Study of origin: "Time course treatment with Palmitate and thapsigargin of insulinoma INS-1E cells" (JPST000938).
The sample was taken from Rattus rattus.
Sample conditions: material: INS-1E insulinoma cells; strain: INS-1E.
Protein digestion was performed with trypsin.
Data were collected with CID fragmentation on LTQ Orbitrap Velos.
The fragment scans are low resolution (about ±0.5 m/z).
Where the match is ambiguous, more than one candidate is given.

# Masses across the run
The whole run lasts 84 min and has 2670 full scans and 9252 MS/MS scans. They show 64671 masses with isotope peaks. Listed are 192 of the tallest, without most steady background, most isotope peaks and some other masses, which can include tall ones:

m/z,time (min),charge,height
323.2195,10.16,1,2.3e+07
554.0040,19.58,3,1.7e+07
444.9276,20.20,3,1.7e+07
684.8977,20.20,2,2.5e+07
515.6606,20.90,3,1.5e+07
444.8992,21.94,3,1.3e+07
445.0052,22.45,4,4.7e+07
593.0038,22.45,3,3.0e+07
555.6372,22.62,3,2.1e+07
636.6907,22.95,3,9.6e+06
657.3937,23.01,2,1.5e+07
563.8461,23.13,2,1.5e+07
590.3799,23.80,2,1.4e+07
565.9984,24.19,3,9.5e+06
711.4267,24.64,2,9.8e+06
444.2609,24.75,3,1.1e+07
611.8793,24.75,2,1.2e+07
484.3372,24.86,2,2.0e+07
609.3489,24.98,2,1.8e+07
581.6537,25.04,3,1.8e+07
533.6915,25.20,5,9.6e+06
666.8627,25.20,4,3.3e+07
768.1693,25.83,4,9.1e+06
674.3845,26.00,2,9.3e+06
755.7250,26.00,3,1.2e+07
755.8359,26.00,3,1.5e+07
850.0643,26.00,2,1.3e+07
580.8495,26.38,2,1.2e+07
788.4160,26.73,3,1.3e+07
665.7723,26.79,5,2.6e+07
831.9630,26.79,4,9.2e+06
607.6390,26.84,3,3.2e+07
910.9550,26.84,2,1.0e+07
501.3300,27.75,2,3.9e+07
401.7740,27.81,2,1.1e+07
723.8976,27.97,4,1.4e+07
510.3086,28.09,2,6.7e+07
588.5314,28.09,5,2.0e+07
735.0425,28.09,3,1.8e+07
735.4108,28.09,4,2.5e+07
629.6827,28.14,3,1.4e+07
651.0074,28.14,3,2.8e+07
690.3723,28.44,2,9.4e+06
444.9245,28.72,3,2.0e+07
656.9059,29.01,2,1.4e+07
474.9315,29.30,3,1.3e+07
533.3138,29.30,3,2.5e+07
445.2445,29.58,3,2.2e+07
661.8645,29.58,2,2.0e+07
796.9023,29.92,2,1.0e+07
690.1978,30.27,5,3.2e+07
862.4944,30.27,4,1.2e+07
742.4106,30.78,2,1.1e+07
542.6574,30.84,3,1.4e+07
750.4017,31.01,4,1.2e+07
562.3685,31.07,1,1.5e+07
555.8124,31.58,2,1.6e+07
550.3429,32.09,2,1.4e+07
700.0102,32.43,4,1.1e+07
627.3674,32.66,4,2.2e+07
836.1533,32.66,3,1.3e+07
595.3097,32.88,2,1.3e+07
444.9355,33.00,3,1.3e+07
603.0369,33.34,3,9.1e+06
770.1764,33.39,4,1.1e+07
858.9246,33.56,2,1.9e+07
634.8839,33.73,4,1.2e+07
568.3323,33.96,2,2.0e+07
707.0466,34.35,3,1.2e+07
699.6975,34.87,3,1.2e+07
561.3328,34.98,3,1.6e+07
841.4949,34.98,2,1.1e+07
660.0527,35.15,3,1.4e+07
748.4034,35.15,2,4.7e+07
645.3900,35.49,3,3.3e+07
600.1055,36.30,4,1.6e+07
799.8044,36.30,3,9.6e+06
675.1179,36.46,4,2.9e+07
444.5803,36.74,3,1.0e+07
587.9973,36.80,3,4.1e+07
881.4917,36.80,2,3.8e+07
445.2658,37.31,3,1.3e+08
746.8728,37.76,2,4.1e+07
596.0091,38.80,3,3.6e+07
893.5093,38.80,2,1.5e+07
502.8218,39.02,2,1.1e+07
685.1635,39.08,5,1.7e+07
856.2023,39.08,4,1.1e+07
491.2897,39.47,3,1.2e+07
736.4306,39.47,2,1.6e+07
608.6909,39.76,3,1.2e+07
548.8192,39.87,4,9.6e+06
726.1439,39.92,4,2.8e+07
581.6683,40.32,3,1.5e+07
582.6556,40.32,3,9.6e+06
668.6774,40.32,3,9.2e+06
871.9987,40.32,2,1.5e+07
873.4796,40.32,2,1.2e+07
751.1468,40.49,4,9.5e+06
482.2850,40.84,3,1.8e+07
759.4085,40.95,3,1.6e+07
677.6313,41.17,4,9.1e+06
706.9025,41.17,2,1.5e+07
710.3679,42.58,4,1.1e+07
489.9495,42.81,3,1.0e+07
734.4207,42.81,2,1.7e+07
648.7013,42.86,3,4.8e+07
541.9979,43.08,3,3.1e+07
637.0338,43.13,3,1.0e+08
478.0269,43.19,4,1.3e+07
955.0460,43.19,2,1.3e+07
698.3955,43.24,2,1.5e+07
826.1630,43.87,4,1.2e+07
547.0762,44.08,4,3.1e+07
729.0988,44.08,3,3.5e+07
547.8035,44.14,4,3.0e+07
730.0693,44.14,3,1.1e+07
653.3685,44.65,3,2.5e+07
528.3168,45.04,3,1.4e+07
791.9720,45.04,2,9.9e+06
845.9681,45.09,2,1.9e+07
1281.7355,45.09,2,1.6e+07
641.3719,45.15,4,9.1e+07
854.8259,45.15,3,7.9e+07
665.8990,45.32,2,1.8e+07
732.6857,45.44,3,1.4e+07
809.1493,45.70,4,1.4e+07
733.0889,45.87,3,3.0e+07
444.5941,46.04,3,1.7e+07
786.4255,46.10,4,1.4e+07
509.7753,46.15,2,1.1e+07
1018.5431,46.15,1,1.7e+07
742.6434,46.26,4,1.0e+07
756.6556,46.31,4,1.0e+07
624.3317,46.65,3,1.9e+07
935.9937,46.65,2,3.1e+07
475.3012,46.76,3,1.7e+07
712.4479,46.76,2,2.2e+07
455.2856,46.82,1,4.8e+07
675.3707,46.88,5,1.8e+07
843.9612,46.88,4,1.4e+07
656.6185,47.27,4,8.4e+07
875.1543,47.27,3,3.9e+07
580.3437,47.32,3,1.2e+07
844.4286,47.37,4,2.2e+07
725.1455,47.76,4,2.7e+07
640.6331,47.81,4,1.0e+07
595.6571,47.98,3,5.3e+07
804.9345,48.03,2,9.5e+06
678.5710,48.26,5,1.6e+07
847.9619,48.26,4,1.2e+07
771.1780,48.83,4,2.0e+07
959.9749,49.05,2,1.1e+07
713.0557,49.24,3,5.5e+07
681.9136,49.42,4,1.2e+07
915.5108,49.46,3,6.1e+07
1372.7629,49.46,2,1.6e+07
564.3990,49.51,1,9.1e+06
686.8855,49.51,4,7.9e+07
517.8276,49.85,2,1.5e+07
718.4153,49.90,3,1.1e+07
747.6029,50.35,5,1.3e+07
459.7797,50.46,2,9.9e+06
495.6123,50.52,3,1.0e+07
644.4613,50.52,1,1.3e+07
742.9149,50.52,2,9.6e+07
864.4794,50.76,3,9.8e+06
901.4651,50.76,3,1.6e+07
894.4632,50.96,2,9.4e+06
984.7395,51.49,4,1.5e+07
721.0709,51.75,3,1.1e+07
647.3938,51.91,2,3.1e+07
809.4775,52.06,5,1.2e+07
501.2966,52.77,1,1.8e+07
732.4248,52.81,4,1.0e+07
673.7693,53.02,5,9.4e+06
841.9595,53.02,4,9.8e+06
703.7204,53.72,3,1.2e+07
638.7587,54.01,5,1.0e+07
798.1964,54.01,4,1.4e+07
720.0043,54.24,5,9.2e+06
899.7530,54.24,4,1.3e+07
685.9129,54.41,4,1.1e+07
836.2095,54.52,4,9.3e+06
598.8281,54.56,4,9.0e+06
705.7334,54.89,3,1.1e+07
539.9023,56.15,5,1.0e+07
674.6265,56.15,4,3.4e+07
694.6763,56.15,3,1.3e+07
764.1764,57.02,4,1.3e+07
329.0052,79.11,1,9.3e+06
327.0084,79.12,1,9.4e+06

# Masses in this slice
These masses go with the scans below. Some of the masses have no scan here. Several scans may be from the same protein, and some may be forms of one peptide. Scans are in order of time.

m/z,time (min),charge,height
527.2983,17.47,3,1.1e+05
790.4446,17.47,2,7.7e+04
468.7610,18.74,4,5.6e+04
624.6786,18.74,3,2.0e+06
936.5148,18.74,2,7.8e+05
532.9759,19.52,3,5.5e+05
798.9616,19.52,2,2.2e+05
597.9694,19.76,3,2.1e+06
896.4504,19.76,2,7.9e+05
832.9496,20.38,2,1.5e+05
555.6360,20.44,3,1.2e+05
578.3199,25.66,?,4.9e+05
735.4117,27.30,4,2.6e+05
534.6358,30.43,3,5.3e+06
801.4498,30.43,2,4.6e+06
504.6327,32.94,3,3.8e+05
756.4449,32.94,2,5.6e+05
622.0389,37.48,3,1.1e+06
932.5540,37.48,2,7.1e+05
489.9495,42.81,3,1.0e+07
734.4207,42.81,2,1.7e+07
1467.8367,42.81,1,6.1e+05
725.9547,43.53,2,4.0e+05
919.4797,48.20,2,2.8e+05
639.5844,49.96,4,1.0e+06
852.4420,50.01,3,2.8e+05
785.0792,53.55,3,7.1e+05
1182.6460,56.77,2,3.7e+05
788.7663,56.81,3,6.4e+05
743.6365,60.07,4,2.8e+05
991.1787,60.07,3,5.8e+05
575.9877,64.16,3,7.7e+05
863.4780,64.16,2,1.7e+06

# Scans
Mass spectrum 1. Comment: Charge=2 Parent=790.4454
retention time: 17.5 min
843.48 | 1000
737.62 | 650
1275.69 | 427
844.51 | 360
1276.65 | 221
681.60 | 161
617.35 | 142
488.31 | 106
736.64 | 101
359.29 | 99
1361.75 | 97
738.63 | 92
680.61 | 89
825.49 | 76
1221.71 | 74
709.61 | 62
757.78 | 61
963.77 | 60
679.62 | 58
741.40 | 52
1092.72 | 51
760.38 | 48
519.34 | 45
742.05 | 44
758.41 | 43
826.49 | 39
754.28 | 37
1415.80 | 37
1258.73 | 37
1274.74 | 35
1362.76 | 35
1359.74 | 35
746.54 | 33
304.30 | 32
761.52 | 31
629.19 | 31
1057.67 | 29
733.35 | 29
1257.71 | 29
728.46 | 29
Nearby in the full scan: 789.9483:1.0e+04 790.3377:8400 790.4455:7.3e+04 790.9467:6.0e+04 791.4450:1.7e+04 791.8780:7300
Potential peptides:
1. (itraq8)-K(itraq8)PEEESPR (confidence 99%)
Protein: Nuclear autoantigenic sperm protein (Nasp, Q66HD3, Rattus norvegicus)
Assignments: y3 359.29; y4 488.31; y5 617.35; a1 709.61; y6-H2O 728.46; b1 737.62; b1 13C 738.63; y6 746.54; y7-H2O 825.49; y7 843.48; y7 13C 844.51; b3 963.77; b4 1092.72; b5 1221.71

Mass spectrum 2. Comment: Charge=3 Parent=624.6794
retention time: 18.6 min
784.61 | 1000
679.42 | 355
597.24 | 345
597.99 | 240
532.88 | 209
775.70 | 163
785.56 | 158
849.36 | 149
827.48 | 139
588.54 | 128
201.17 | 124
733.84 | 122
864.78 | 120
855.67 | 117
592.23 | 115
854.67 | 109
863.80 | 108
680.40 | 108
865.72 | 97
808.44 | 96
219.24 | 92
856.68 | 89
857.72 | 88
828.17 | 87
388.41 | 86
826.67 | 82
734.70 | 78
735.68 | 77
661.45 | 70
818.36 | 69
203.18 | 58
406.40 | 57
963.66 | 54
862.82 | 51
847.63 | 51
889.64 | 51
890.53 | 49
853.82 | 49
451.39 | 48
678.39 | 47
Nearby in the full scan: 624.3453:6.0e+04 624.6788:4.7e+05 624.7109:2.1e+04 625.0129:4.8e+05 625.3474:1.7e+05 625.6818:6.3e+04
Potential peptides:
1. (itraq8)-TTGDETGAK(itraq8)VER (confidence 99%)
Protein: Small ribosomal subunit protein eS1 (Rps3a, P49242, Rattus norvegicus)
Assignments: b1 406.40; y7^2 532.88; y8-H2O^2 588.54; y8^2 597.24; b4-H2O 661.45; b4 679.42; b4 13C 680.40; y11^2 733.84; b10^2 784.61; b5 808.44; y4-NH3 818.36; b11^2 849.36; y5-NH3 889.64; y6 963.66

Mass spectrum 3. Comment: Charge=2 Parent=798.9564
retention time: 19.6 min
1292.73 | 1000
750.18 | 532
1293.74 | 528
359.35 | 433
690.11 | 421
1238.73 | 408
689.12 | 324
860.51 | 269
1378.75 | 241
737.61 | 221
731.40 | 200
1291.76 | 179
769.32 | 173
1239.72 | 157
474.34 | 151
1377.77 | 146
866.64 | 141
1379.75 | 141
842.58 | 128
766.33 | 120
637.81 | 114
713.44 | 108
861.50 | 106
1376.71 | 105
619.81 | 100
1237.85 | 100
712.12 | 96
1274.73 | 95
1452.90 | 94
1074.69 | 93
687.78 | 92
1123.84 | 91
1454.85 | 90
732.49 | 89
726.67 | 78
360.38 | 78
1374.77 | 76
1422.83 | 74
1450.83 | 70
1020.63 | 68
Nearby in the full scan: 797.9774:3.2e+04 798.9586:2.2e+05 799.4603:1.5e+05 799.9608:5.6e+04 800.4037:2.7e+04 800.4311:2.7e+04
Potential peptides:
1. (itraq8)-K(itraq8)EQEDLAR (confidence 99%)
Protein: ADP-ribosylation factor GTPase-activating protein 3 (Arfgap3, Q4KLN7, Rattus norvegicus)
Assignments: y3 359.35; y3 13C 360.38; y4 474.34; b7^2 712.12; y6-H2O 713.44; y6 731.40; y6 13C 732.49; b1 737.61; y7 860.51; y7 13C 861.50; b2 866.64; b4 1123.84; b5 1238.73; b5 13C 1239.72; b7 1422.83

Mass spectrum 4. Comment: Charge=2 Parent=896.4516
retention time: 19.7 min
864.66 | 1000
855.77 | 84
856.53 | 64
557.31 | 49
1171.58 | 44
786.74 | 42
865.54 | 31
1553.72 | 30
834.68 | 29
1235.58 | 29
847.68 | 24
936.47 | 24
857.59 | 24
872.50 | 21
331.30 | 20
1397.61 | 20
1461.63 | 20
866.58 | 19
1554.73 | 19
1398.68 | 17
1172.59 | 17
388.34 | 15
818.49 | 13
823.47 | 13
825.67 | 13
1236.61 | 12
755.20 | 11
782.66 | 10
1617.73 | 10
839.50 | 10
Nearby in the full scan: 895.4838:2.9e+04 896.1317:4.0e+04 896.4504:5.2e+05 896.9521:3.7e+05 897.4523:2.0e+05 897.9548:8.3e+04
Potential peptides:
1. (itraq8)-M(ox)GPSGGEGIEPERR (confidence 90%)
Protein: LIM and SH3 domain protein 1 (Lasp1, Q99MZ8, Rattus norvegicus)
Assignments: y2 331.30; y4 557.31; b7 936.47; b10 1235.58; b10 13C 1236.61; b12 1461.63; b13 1617.73

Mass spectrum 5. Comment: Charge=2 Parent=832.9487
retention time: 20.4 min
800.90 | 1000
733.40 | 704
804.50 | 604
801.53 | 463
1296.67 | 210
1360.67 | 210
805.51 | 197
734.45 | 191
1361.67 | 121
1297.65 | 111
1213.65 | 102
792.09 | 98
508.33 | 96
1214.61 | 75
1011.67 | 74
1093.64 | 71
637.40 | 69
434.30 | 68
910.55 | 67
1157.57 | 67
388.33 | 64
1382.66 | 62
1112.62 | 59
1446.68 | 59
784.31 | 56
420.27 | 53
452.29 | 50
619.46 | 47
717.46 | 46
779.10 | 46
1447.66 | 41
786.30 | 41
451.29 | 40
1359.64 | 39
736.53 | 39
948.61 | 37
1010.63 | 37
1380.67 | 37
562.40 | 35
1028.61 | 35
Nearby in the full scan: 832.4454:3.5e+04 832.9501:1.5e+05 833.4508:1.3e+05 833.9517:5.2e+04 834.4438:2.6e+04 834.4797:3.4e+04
Potential peptides:
1. (itraq8)-M(ox)TTTSSVEGK(itraq8) (confidence 99%)
Protein: Dihydrofolate reductase (Dhfr, Q920D2, Rattus norvegicus)
Assignments: y1-NH3 434.30; y1 451.29; b1 452.29; y2 508.33; y3-H2O 619.46; y3 637.40; y4 736.53; y6 910.55; b7-H2O 1010.63; y7 1011.67; b7 1028.61; y8 1112.62; b8 1157.57; y9 1213.65; b9 1214.61

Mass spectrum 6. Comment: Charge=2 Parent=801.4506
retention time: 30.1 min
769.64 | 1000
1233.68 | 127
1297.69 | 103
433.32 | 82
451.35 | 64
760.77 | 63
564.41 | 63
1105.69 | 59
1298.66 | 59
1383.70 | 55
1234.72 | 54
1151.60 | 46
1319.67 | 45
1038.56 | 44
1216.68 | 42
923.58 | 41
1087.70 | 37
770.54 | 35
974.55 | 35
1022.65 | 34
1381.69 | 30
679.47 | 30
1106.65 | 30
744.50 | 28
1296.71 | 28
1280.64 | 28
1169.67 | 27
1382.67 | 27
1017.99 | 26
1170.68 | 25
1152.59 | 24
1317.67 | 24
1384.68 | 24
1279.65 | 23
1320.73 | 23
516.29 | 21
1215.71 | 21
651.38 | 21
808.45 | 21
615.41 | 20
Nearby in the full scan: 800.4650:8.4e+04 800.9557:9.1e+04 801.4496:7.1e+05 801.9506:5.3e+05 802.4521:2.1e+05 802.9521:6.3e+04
Potential peptides:
1. (itraq8)-QM(ox)VETELK(itraq8) (confidence 90%)
Protein: 14-3-3 protein epsilon (Ywhae, P62260, Rattus norvegicus)
Assignments: b1 433.32; y1 451.35; y2 564.41; a3 651.38; b3 679.47; b4 808.45; y5 923.58; y6 1022.65; b6 1038.56; b7 1151.60; y7 1169.67; y7 13C 1170.68

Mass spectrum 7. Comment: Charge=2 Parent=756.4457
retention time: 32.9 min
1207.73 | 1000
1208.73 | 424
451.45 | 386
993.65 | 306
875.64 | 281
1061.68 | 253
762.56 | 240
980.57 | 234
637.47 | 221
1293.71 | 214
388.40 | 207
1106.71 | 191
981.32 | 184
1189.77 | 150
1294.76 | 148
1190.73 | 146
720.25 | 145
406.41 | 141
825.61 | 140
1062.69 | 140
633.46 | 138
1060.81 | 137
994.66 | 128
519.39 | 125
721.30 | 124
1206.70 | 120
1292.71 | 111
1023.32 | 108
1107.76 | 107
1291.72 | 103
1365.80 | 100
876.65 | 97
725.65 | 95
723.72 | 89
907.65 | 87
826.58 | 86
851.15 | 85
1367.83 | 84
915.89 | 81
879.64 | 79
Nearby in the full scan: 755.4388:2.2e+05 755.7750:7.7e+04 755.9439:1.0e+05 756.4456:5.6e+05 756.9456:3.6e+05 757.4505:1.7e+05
Potential peptides:
1. (itraq8)-TINELGEK(itraq8) (confidence 99%)
Protein: Dihydrolipoyllysine-residue succinyltransferase component of 2-oxoglutarate dehydrogenase complex, mitochondrial (Dlst, Q01205, Rattus norvegicus)
Assignments: b1 406.41; y1 451.45; b2 519.39; b3 633.46; y3 637.47; b4 762.56; b5 875.64; b5 13C 876.65; y5 879.64; y6 993.65; y6 13C 994.66; b7 1061.68; b7 13C 1062.69; y7 1106.71; y7 13C 1107.76

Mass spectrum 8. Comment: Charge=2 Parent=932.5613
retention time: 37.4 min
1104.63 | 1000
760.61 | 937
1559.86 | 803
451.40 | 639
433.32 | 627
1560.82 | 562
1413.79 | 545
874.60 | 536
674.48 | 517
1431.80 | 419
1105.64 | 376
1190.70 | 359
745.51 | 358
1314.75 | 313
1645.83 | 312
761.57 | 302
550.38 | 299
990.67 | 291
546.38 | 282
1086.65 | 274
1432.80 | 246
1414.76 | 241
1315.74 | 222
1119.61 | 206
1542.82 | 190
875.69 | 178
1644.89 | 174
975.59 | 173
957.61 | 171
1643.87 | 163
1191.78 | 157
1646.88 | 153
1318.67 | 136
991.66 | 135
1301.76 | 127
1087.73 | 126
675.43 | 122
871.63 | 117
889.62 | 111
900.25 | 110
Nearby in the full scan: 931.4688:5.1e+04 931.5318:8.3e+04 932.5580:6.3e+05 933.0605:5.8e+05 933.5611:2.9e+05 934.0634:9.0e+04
Potential peptides:
1. (itraq8)-QLQAETEPIVK(itraq8) (confidence 90%)
Protein: Eukaryotic translation initiation factor 3 subunit E (Eif3e, Q641X8, Rattus norvegicus)
Assignments: b1 433.32; y1 451.40; b2 546.38; y2 550.38; b3 674.48; b3 13C 675.43; b4 745.51; y4 760.61; y4 13C 761.57; y5-H2O 871.63; b5 874.60; b5 13C 875.69; y5 889.62; b6-H2O 957.61; b6 975.59; y6 990.67; y6 13C 991.66; b7-H2O 1086.65; b7-H2O 13C 1087.73; b7 1104.63; b7 13C 1105.64; y7 1119.61; y8 1190.70; y8 13C 1191.78; y9-NH3 1301.76; b9 1314.75; b9 13C 1315.74; y9 1318.67; b10 1413.79; b10 13C 1414.76; y10 1431.80; y10 13C 1432.80

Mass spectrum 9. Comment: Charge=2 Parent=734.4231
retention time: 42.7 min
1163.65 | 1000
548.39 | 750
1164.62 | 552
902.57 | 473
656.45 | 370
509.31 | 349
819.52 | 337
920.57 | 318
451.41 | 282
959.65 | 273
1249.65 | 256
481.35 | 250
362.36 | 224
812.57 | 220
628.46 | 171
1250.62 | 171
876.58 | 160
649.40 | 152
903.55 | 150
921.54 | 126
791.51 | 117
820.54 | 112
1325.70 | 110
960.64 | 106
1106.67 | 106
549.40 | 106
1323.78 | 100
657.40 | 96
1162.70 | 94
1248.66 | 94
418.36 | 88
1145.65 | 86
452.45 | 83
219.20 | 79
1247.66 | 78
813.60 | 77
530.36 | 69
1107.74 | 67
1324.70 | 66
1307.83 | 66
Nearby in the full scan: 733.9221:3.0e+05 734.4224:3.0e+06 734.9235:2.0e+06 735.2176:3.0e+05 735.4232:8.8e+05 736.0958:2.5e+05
Potential peptides:
1. (itraq8)-GFFYTPK(itraq8) (confidence 99%)
Protein: Insulin-1 (Ins1, P01322, Rattus norvegicus)
Assignments: b1 362.36; y1 451.41; y1 13C 452.45; a2 481.35; b2 509.31; y2-H2O 530.36; y2 548.39; y2 13C 549.40; a3 628.46; y3 649.40; b3 656.45; b3 13C 657.40; a4 791.51; y4 812.57; y4 13C 813.60; b4 819.52; b4 13C 820.54; b5-H2O 902.57; b5-H2O 13C 903.55; b5 920.57; b5 13C 921.54; y5 959.65; y5 13C 960.64; y6 1106.67; y6 13C 1107.74

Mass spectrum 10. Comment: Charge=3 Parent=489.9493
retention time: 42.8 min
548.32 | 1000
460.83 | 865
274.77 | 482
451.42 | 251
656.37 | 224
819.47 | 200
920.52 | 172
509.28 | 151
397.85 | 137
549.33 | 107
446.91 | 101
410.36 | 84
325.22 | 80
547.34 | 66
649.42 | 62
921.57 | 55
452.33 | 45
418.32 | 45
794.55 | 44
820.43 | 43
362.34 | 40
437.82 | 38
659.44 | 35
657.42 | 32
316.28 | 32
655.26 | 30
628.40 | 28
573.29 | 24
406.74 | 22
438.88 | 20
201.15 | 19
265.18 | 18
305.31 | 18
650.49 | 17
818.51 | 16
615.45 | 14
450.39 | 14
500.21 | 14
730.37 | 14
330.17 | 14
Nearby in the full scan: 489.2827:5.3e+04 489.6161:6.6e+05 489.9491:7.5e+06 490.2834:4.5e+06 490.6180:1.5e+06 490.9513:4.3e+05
The same neutral mass as scan 9, in a different charge state and at about the same time. Shared peaks include scan 9's b1, b2, b3, b4, b5, y1, y2 and y3.
Potential peptides:
1. (itraq8)-GFFYTPK(itraq8) (confidence 99%)
Protein: Insulin-1 (Ins1, P01322, Rattus norvegicus)
Assignments: y2^2 274.77; y3^2 325.22; b1 362.34; y4-H2O^2 397.85; y4^2 406.74; b4^2 410.36; y1 451.42; y1 13C 452.33; b5^2 460.83; b2 509.28; y2 548.32; y2 13C 549.33; a3 628.40; y3 649.42; y3 13C 650.49; b3 656.37; b3 13C 657.42; y4-H2O 794.55; b4 819.47; b4 13C 820.43; b5 920.52; b5 13C 921.57

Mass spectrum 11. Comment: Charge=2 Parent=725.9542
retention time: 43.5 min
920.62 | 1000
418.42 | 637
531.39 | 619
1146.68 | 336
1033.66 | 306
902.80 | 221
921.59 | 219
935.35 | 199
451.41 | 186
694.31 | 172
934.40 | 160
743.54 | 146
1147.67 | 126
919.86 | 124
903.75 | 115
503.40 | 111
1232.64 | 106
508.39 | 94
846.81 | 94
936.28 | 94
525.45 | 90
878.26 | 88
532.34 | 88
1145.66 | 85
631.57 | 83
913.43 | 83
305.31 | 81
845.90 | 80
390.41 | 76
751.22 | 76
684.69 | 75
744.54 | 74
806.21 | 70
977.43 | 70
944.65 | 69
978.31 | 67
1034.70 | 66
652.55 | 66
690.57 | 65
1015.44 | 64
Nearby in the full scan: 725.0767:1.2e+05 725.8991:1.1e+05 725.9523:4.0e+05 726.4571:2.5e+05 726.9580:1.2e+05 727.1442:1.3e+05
Potential peptides:
1. (itraq8)-LIPDSIGK(itraq8) (confidence 75%)
Protein: Small ribosomal subunit protein eS1 (Rps3a, P49242, Rattus norvegicus), if the peptide is right
Assignments: a1 390.41; b1 418.42; y1 451.41; a2 503.40; y2 508.39; b2 531.39; b2 13C 532.34; y4-H2O 690.57; b4 743.54; b4 13C 744.54; y6 920.62; y6 13C 921.59; y7 1033.66; y7 13C 1034.70

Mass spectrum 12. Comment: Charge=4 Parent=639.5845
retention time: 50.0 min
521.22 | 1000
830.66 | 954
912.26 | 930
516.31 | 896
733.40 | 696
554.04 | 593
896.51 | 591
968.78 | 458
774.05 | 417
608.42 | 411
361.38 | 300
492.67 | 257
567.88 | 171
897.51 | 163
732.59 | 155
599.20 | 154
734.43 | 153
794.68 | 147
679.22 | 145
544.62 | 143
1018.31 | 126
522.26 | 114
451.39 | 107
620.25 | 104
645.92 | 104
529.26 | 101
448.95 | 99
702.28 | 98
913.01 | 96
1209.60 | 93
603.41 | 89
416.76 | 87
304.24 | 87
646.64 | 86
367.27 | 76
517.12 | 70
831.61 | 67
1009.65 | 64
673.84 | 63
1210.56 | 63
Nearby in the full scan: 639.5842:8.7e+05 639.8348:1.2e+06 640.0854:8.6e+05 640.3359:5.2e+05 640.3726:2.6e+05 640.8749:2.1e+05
Potential peptides:
1. (itraq8)-QHLC(cam)GPHLVEALYLVC(cam)GER (confidence 99%)
Protein: Insulin-1 (Ins1, P01322, Rattus norvegicus)
Assignments: y2 304.24; y3 361.38; y6^2 367.27; y7^2 448.95; b10^3 492.67; b11^3 516.31; y4 521.22; y4 13C 522.26; b12^3 554.04; b7^2 567.88; b13^3 608.42; y5 620.25; b9^2 673.84; b15^3 679.22; b16^3 732.59; y6 733.40; y6 13C 734.43; b11^2 774.05; b18^3 794.68; b12^2 830.66; y7 896.51; y7 13C 897.51; b13^2 912.26; b14^2 968.78; b15^2 1018.31; y10 1209.60; y10 13C 1210.56

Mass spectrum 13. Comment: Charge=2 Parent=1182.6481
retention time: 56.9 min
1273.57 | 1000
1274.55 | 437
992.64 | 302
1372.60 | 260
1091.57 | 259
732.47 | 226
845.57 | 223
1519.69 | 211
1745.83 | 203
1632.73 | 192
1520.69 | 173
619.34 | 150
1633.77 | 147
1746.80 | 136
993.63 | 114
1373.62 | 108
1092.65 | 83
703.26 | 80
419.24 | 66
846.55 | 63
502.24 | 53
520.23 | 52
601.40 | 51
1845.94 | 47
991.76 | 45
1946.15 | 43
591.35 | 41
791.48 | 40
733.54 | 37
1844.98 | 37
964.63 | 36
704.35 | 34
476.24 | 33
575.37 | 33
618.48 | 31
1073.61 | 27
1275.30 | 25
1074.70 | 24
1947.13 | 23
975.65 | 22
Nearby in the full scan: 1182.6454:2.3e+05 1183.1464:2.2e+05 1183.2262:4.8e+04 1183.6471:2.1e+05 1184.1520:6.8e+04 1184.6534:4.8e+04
Potential peptides:
1. (itraq8)-NTVILFVPQQEAW(diox)VVER (confidence 85%)
Protein: Stomatin-like protein 2, mitochondrial (Stoml2, Q4FZT0, Rattus norvegicus)
Assignments: b1 419.24; b2 520.23; a3 591.35; b3-H2O 601.40; b3 619.34; y5-NH3 703.26; b4 732.47; b4 13C 733.54; y6 791.48; b5 845.57; b5 13C 846.55; b6-NH3 975.65; b6 992.64; b6 13C 993.63; b7-H2O 1073.61; b7 1091.57; b7 13C 1092.65; y10 1273.57; y10 13C 1274.55; y11 1372.60; y11 13C 1373.62; y12 1519.69; y12 13C 1520.69; y13 1632.73; y13 13C 1633.77; y14 1745.83; y14 13C 1746.80; b13-NH3 1845.94; y16 1946.15; y16 13C 1947.13

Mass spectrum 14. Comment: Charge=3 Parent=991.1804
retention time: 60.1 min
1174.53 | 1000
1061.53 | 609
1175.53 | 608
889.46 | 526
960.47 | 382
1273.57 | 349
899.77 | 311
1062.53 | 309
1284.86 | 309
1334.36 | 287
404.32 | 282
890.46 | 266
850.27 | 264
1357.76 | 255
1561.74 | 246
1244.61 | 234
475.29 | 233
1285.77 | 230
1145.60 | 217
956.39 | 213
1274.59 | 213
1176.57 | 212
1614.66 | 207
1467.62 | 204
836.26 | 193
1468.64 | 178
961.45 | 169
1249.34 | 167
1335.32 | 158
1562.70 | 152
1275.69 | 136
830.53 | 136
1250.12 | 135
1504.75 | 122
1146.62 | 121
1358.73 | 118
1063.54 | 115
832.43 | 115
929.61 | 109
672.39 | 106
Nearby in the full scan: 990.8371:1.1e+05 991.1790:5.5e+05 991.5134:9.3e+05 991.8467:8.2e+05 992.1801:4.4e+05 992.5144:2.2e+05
Potential peptides:
1. (itraq8)-VAPEEVSEVIFGHVLTAGC(cam)GQNPTR (confidence 99%)
Protein: Acetyl-CoA acetyltransferase, cytosolic (Acat2, Q5XI22, Rattus norvegicus)
Assignments: b1 404.32; b2 475.29; y6 672.39; b5 830.53; y7 832.43; b13^2 850.27; y8 889.46; y8 13C 890.46; b14^2 899.77; b6 929.61; b15^2 956.39; y9 960.47; y9 13C 961.45; y10 1061.53; y10 13C 1062.53; b8 1145.60; b8 13C 1146.62; y11 1174.53; y11 13C 1175.53; b9 1244.61; y23^2 1249.34; y12 1273.57; y12 13C 1274.59; y24^2 1284.86; b10 1357.76; b10 13C 1358.73; y14 1467.62; y14 13C 1468.64; b11 1504.75; b12 1561.74; b12 13C 1562.70; y15 1614.66

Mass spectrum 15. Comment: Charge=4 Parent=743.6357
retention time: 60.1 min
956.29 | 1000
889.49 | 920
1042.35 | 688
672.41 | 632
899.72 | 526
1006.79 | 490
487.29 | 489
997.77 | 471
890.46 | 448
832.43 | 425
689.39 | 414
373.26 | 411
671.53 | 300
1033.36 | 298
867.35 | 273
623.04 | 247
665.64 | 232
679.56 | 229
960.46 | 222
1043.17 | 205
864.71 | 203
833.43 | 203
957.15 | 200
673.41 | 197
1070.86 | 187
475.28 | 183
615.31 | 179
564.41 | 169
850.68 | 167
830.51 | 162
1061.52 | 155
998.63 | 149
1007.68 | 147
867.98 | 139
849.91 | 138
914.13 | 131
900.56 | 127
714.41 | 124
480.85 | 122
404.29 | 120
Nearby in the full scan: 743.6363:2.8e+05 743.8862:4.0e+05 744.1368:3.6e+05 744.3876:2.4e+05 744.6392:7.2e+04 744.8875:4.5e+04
Same neutral mass as scan 14, at another charge and at about the same time. Shared peaks include that scan's b13^2, b14^2, b15^2, y6, y7, y8, y9 and y10.
Potential peptides:
1. (itraq8)-VAPEEVSEVIFGHVLTAGC(cam)GQNPTR (confidence 99%)
Protein: Acetyl-CoA acetyltransferase, cytosolic (Acat2, Q5XI22, Rattus norvegicus)
Assignments: y3 373.26; b1 404.29; b2 475.28; y9^2 480.85; y4 487.29; y5 615.31; b9^2 623.04; y6 672.41; y6 13C 673.41; b10^2 679.56; b5 830.51; y7 832.43; y7 13C 833.43; b13^2 849.91; y16^2 864.71; y8 889.49; y8 13C 890.46; b14^2 899.72; y17^2 914.13; b15^2 956.29; y9 960.46; b16-H2O^2 997.77; b16^2 1006.79; b17^2 1042.35; y10 1061.52; b18^2 1070.86

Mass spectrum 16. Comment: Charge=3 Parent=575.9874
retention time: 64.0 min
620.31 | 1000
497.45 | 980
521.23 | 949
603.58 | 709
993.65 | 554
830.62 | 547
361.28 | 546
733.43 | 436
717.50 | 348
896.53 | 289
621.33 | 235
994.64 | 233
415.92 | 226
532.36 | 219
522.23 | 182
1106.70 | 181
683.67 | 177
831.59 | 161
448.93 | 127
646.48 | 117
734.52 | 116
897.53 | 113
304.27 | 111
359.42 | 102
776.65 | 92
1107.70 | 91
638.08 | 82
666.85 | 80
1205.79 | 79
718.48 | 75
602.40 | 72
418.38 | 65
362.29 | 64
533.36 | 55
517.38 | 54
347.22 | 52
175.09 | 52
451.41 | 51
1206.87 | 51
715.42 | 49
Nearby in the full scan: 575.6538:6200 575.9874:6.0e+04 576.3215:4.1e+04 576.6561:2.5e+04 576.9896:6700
Relative to scan 12, this peptide measures about 829.37 Da lighter. Recurring here: scan 12's y2, y3, y4, y5, y6, y7 and y7^2. Moved by the same mass, divided by the ion's charge: that scan's b11^2 to 359.42 (b4^2 here), b12^2 to 415.92 (b5^2 here), b13^2 to 497.45 (b6^2 here), b15^2 to 603.58 (b8^2 here).
Potential peptides:
1. (itraq8)-LVEALYLVC(cam)GER (confidence 99%)
Protein: Insulin-1 (Ins1, P01322, Rattus norvegicus) (or a close relative)
Assignments: y1 175.09; y2 304.27; b4^2 359.42; y3 361.28; y3 13C 362.29; b5^2 415.92; b1 418.38; y7^2 448.93; b6^2 497.45; b2 517.38; y4 521.23; y4 13C 522.23; y5-H2O 602.40; b8^2 603.58; y5 620.31; y5 13C 621.33; b3 646.48; b9^2 683.67; y6-H2O 715.42; b4 717.50; b4 13C 718.48; y6 733.43; y6 13C 734.52; b11^2 776.65; b5 830.62; b5 13C 831.59; y7 896.53; y7 13C 897.53; b6 993.65; b6 13C 994.64; b7 1106.70; b7 13C 1107.70; b8 1205.79; b8 13C 1206.87

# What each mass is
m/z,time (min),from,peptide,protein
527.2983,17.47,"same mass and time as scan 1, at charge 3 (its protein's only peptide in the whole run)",(itraq8)-K(itraq8)PEEESPR,Nasp (rests on one peptide)
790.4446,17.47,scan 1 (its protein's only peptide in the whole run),(itraq8)-K(itraq8)PEEESPR,Nasp (rests on one peptide)
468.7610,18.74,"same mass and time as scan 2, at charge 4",(itraq8)-TTGDETGAK(itraq8)VER,Rps3a
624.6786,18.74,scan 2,(itraq8)-TTGDETGAK(itraq8)VER,Rps3a
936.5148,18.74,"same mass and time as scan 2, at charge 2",(itraq8)-TTGDETGAK(itraq8)VER,Rps3a
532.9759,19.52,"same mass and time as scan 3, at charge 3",(itraq8)-K(itraq8)EQEDLAR,Arfgap3
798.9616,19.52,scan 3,(itraq8)-K(itraq8)EQEDLAR,Arfgap3
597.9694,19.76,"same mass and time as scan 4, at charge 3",(itraq8)-M(ox)GPSGGEGIEPERR,Lasp1
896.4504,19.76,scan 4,(itraq8)-M(ox)GPSGGEGIEPERR,Lasp1
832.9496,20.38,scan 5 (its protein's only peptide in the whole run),(itraq8)-M(ox)TTTSSVEGK(itraq8),Dhfr (rests on one peptide)
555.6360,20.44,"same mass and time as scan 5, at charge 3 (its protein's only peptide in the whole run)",(itraq8)-M(ox)TTTSSVEGK(itraq8),Dhfr (rests on one peptide)
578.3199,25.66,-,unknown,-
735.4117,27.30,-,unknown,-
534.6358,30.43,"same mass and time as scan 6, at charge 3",(itraq8)-QM(ox)VETELK(itraq8),Ywhae
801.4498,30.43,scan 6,(itraq8)-QM(ox)VETELK(itraq8),Ywhae
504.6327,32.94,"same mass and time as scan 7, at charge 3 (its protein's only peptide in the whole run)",(itraq8)-TINELGEK(itraq8),Dlst (rests on one peptide)
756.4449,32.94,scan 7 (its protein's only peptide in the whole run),(itraq8)-TINELGEK(itraq8),Dlst (rests on one peptide)
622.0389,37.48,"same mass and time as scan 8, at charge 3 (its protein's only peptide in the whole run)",(itraq8)-QLQAETEPIVK(itraq8),Eif3e (rests on one peptide)
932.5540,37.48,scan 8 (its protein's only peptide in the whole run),(itraq8)-QLQAETEPIVK(itraq8),Eif3e (rests on one peptide)
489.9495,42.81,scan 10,(itraq8)-GFFYTPK(itraq8),Ins1
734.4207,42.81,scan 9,(itraq8)-GFFYTPK(itraq8),Ins1
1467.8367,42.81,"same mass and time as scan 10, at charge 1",(itraq8)-GFFYTPK(itraq8),Ins1
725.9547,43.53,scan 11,(itraq8)-LIPDSIGK(itraq8) (uncertain),"Rps3a, if the peptide is right"
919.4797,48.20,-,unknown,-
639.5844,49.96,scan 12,(itraq8)-QHLC(cam)GPHLVEALYLVC(cam)GER,Ins1
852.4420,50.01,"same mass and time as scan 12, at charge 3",(itraq8)-QHLC(cam)GPHLVEALYLVC(cam)GER,Ins1
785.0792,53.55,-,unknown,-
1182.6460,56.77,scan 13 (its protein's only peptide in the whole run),(itraq8)-NTVILFVPQQEAW(diox)VVER,Stoml2 (rests on one peptide)
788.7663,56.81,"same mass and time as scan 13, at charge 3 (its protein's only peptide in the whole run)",(itraq8)-NTVILFVPQQEAW(diox)VVER,Stoml2 (rests on one peptide)
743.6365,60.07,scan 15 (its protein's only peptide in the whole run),(itraq8)-VAPEEVSEVIFGHVLTAGC(cam)GQNPTR,Acat2 (rests on one peptide)
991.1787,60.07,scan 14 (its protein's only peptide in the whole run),(itraq8)-VAPEEVSEVIFGHVLTAGC(cam)GQNPTR,Acat2 (rests on one peptide)
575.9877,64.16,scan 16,(itraq8)-LVEALYLVC(cam)GER,Ins1 (or a close relative)
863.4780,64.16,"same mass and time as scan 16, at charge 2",(itraq8)-LVEALYLVC(cam)GER,Ins1 (or a close relative)

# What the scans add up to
- Scans 9, 10, 12 and 16: 3 peptides of Insulin-1 (Ins1, P01322, Rattus norvegicus). These scans cover residues 28-53 of its 110 residues. 1 of the peptides could also come from a close relative.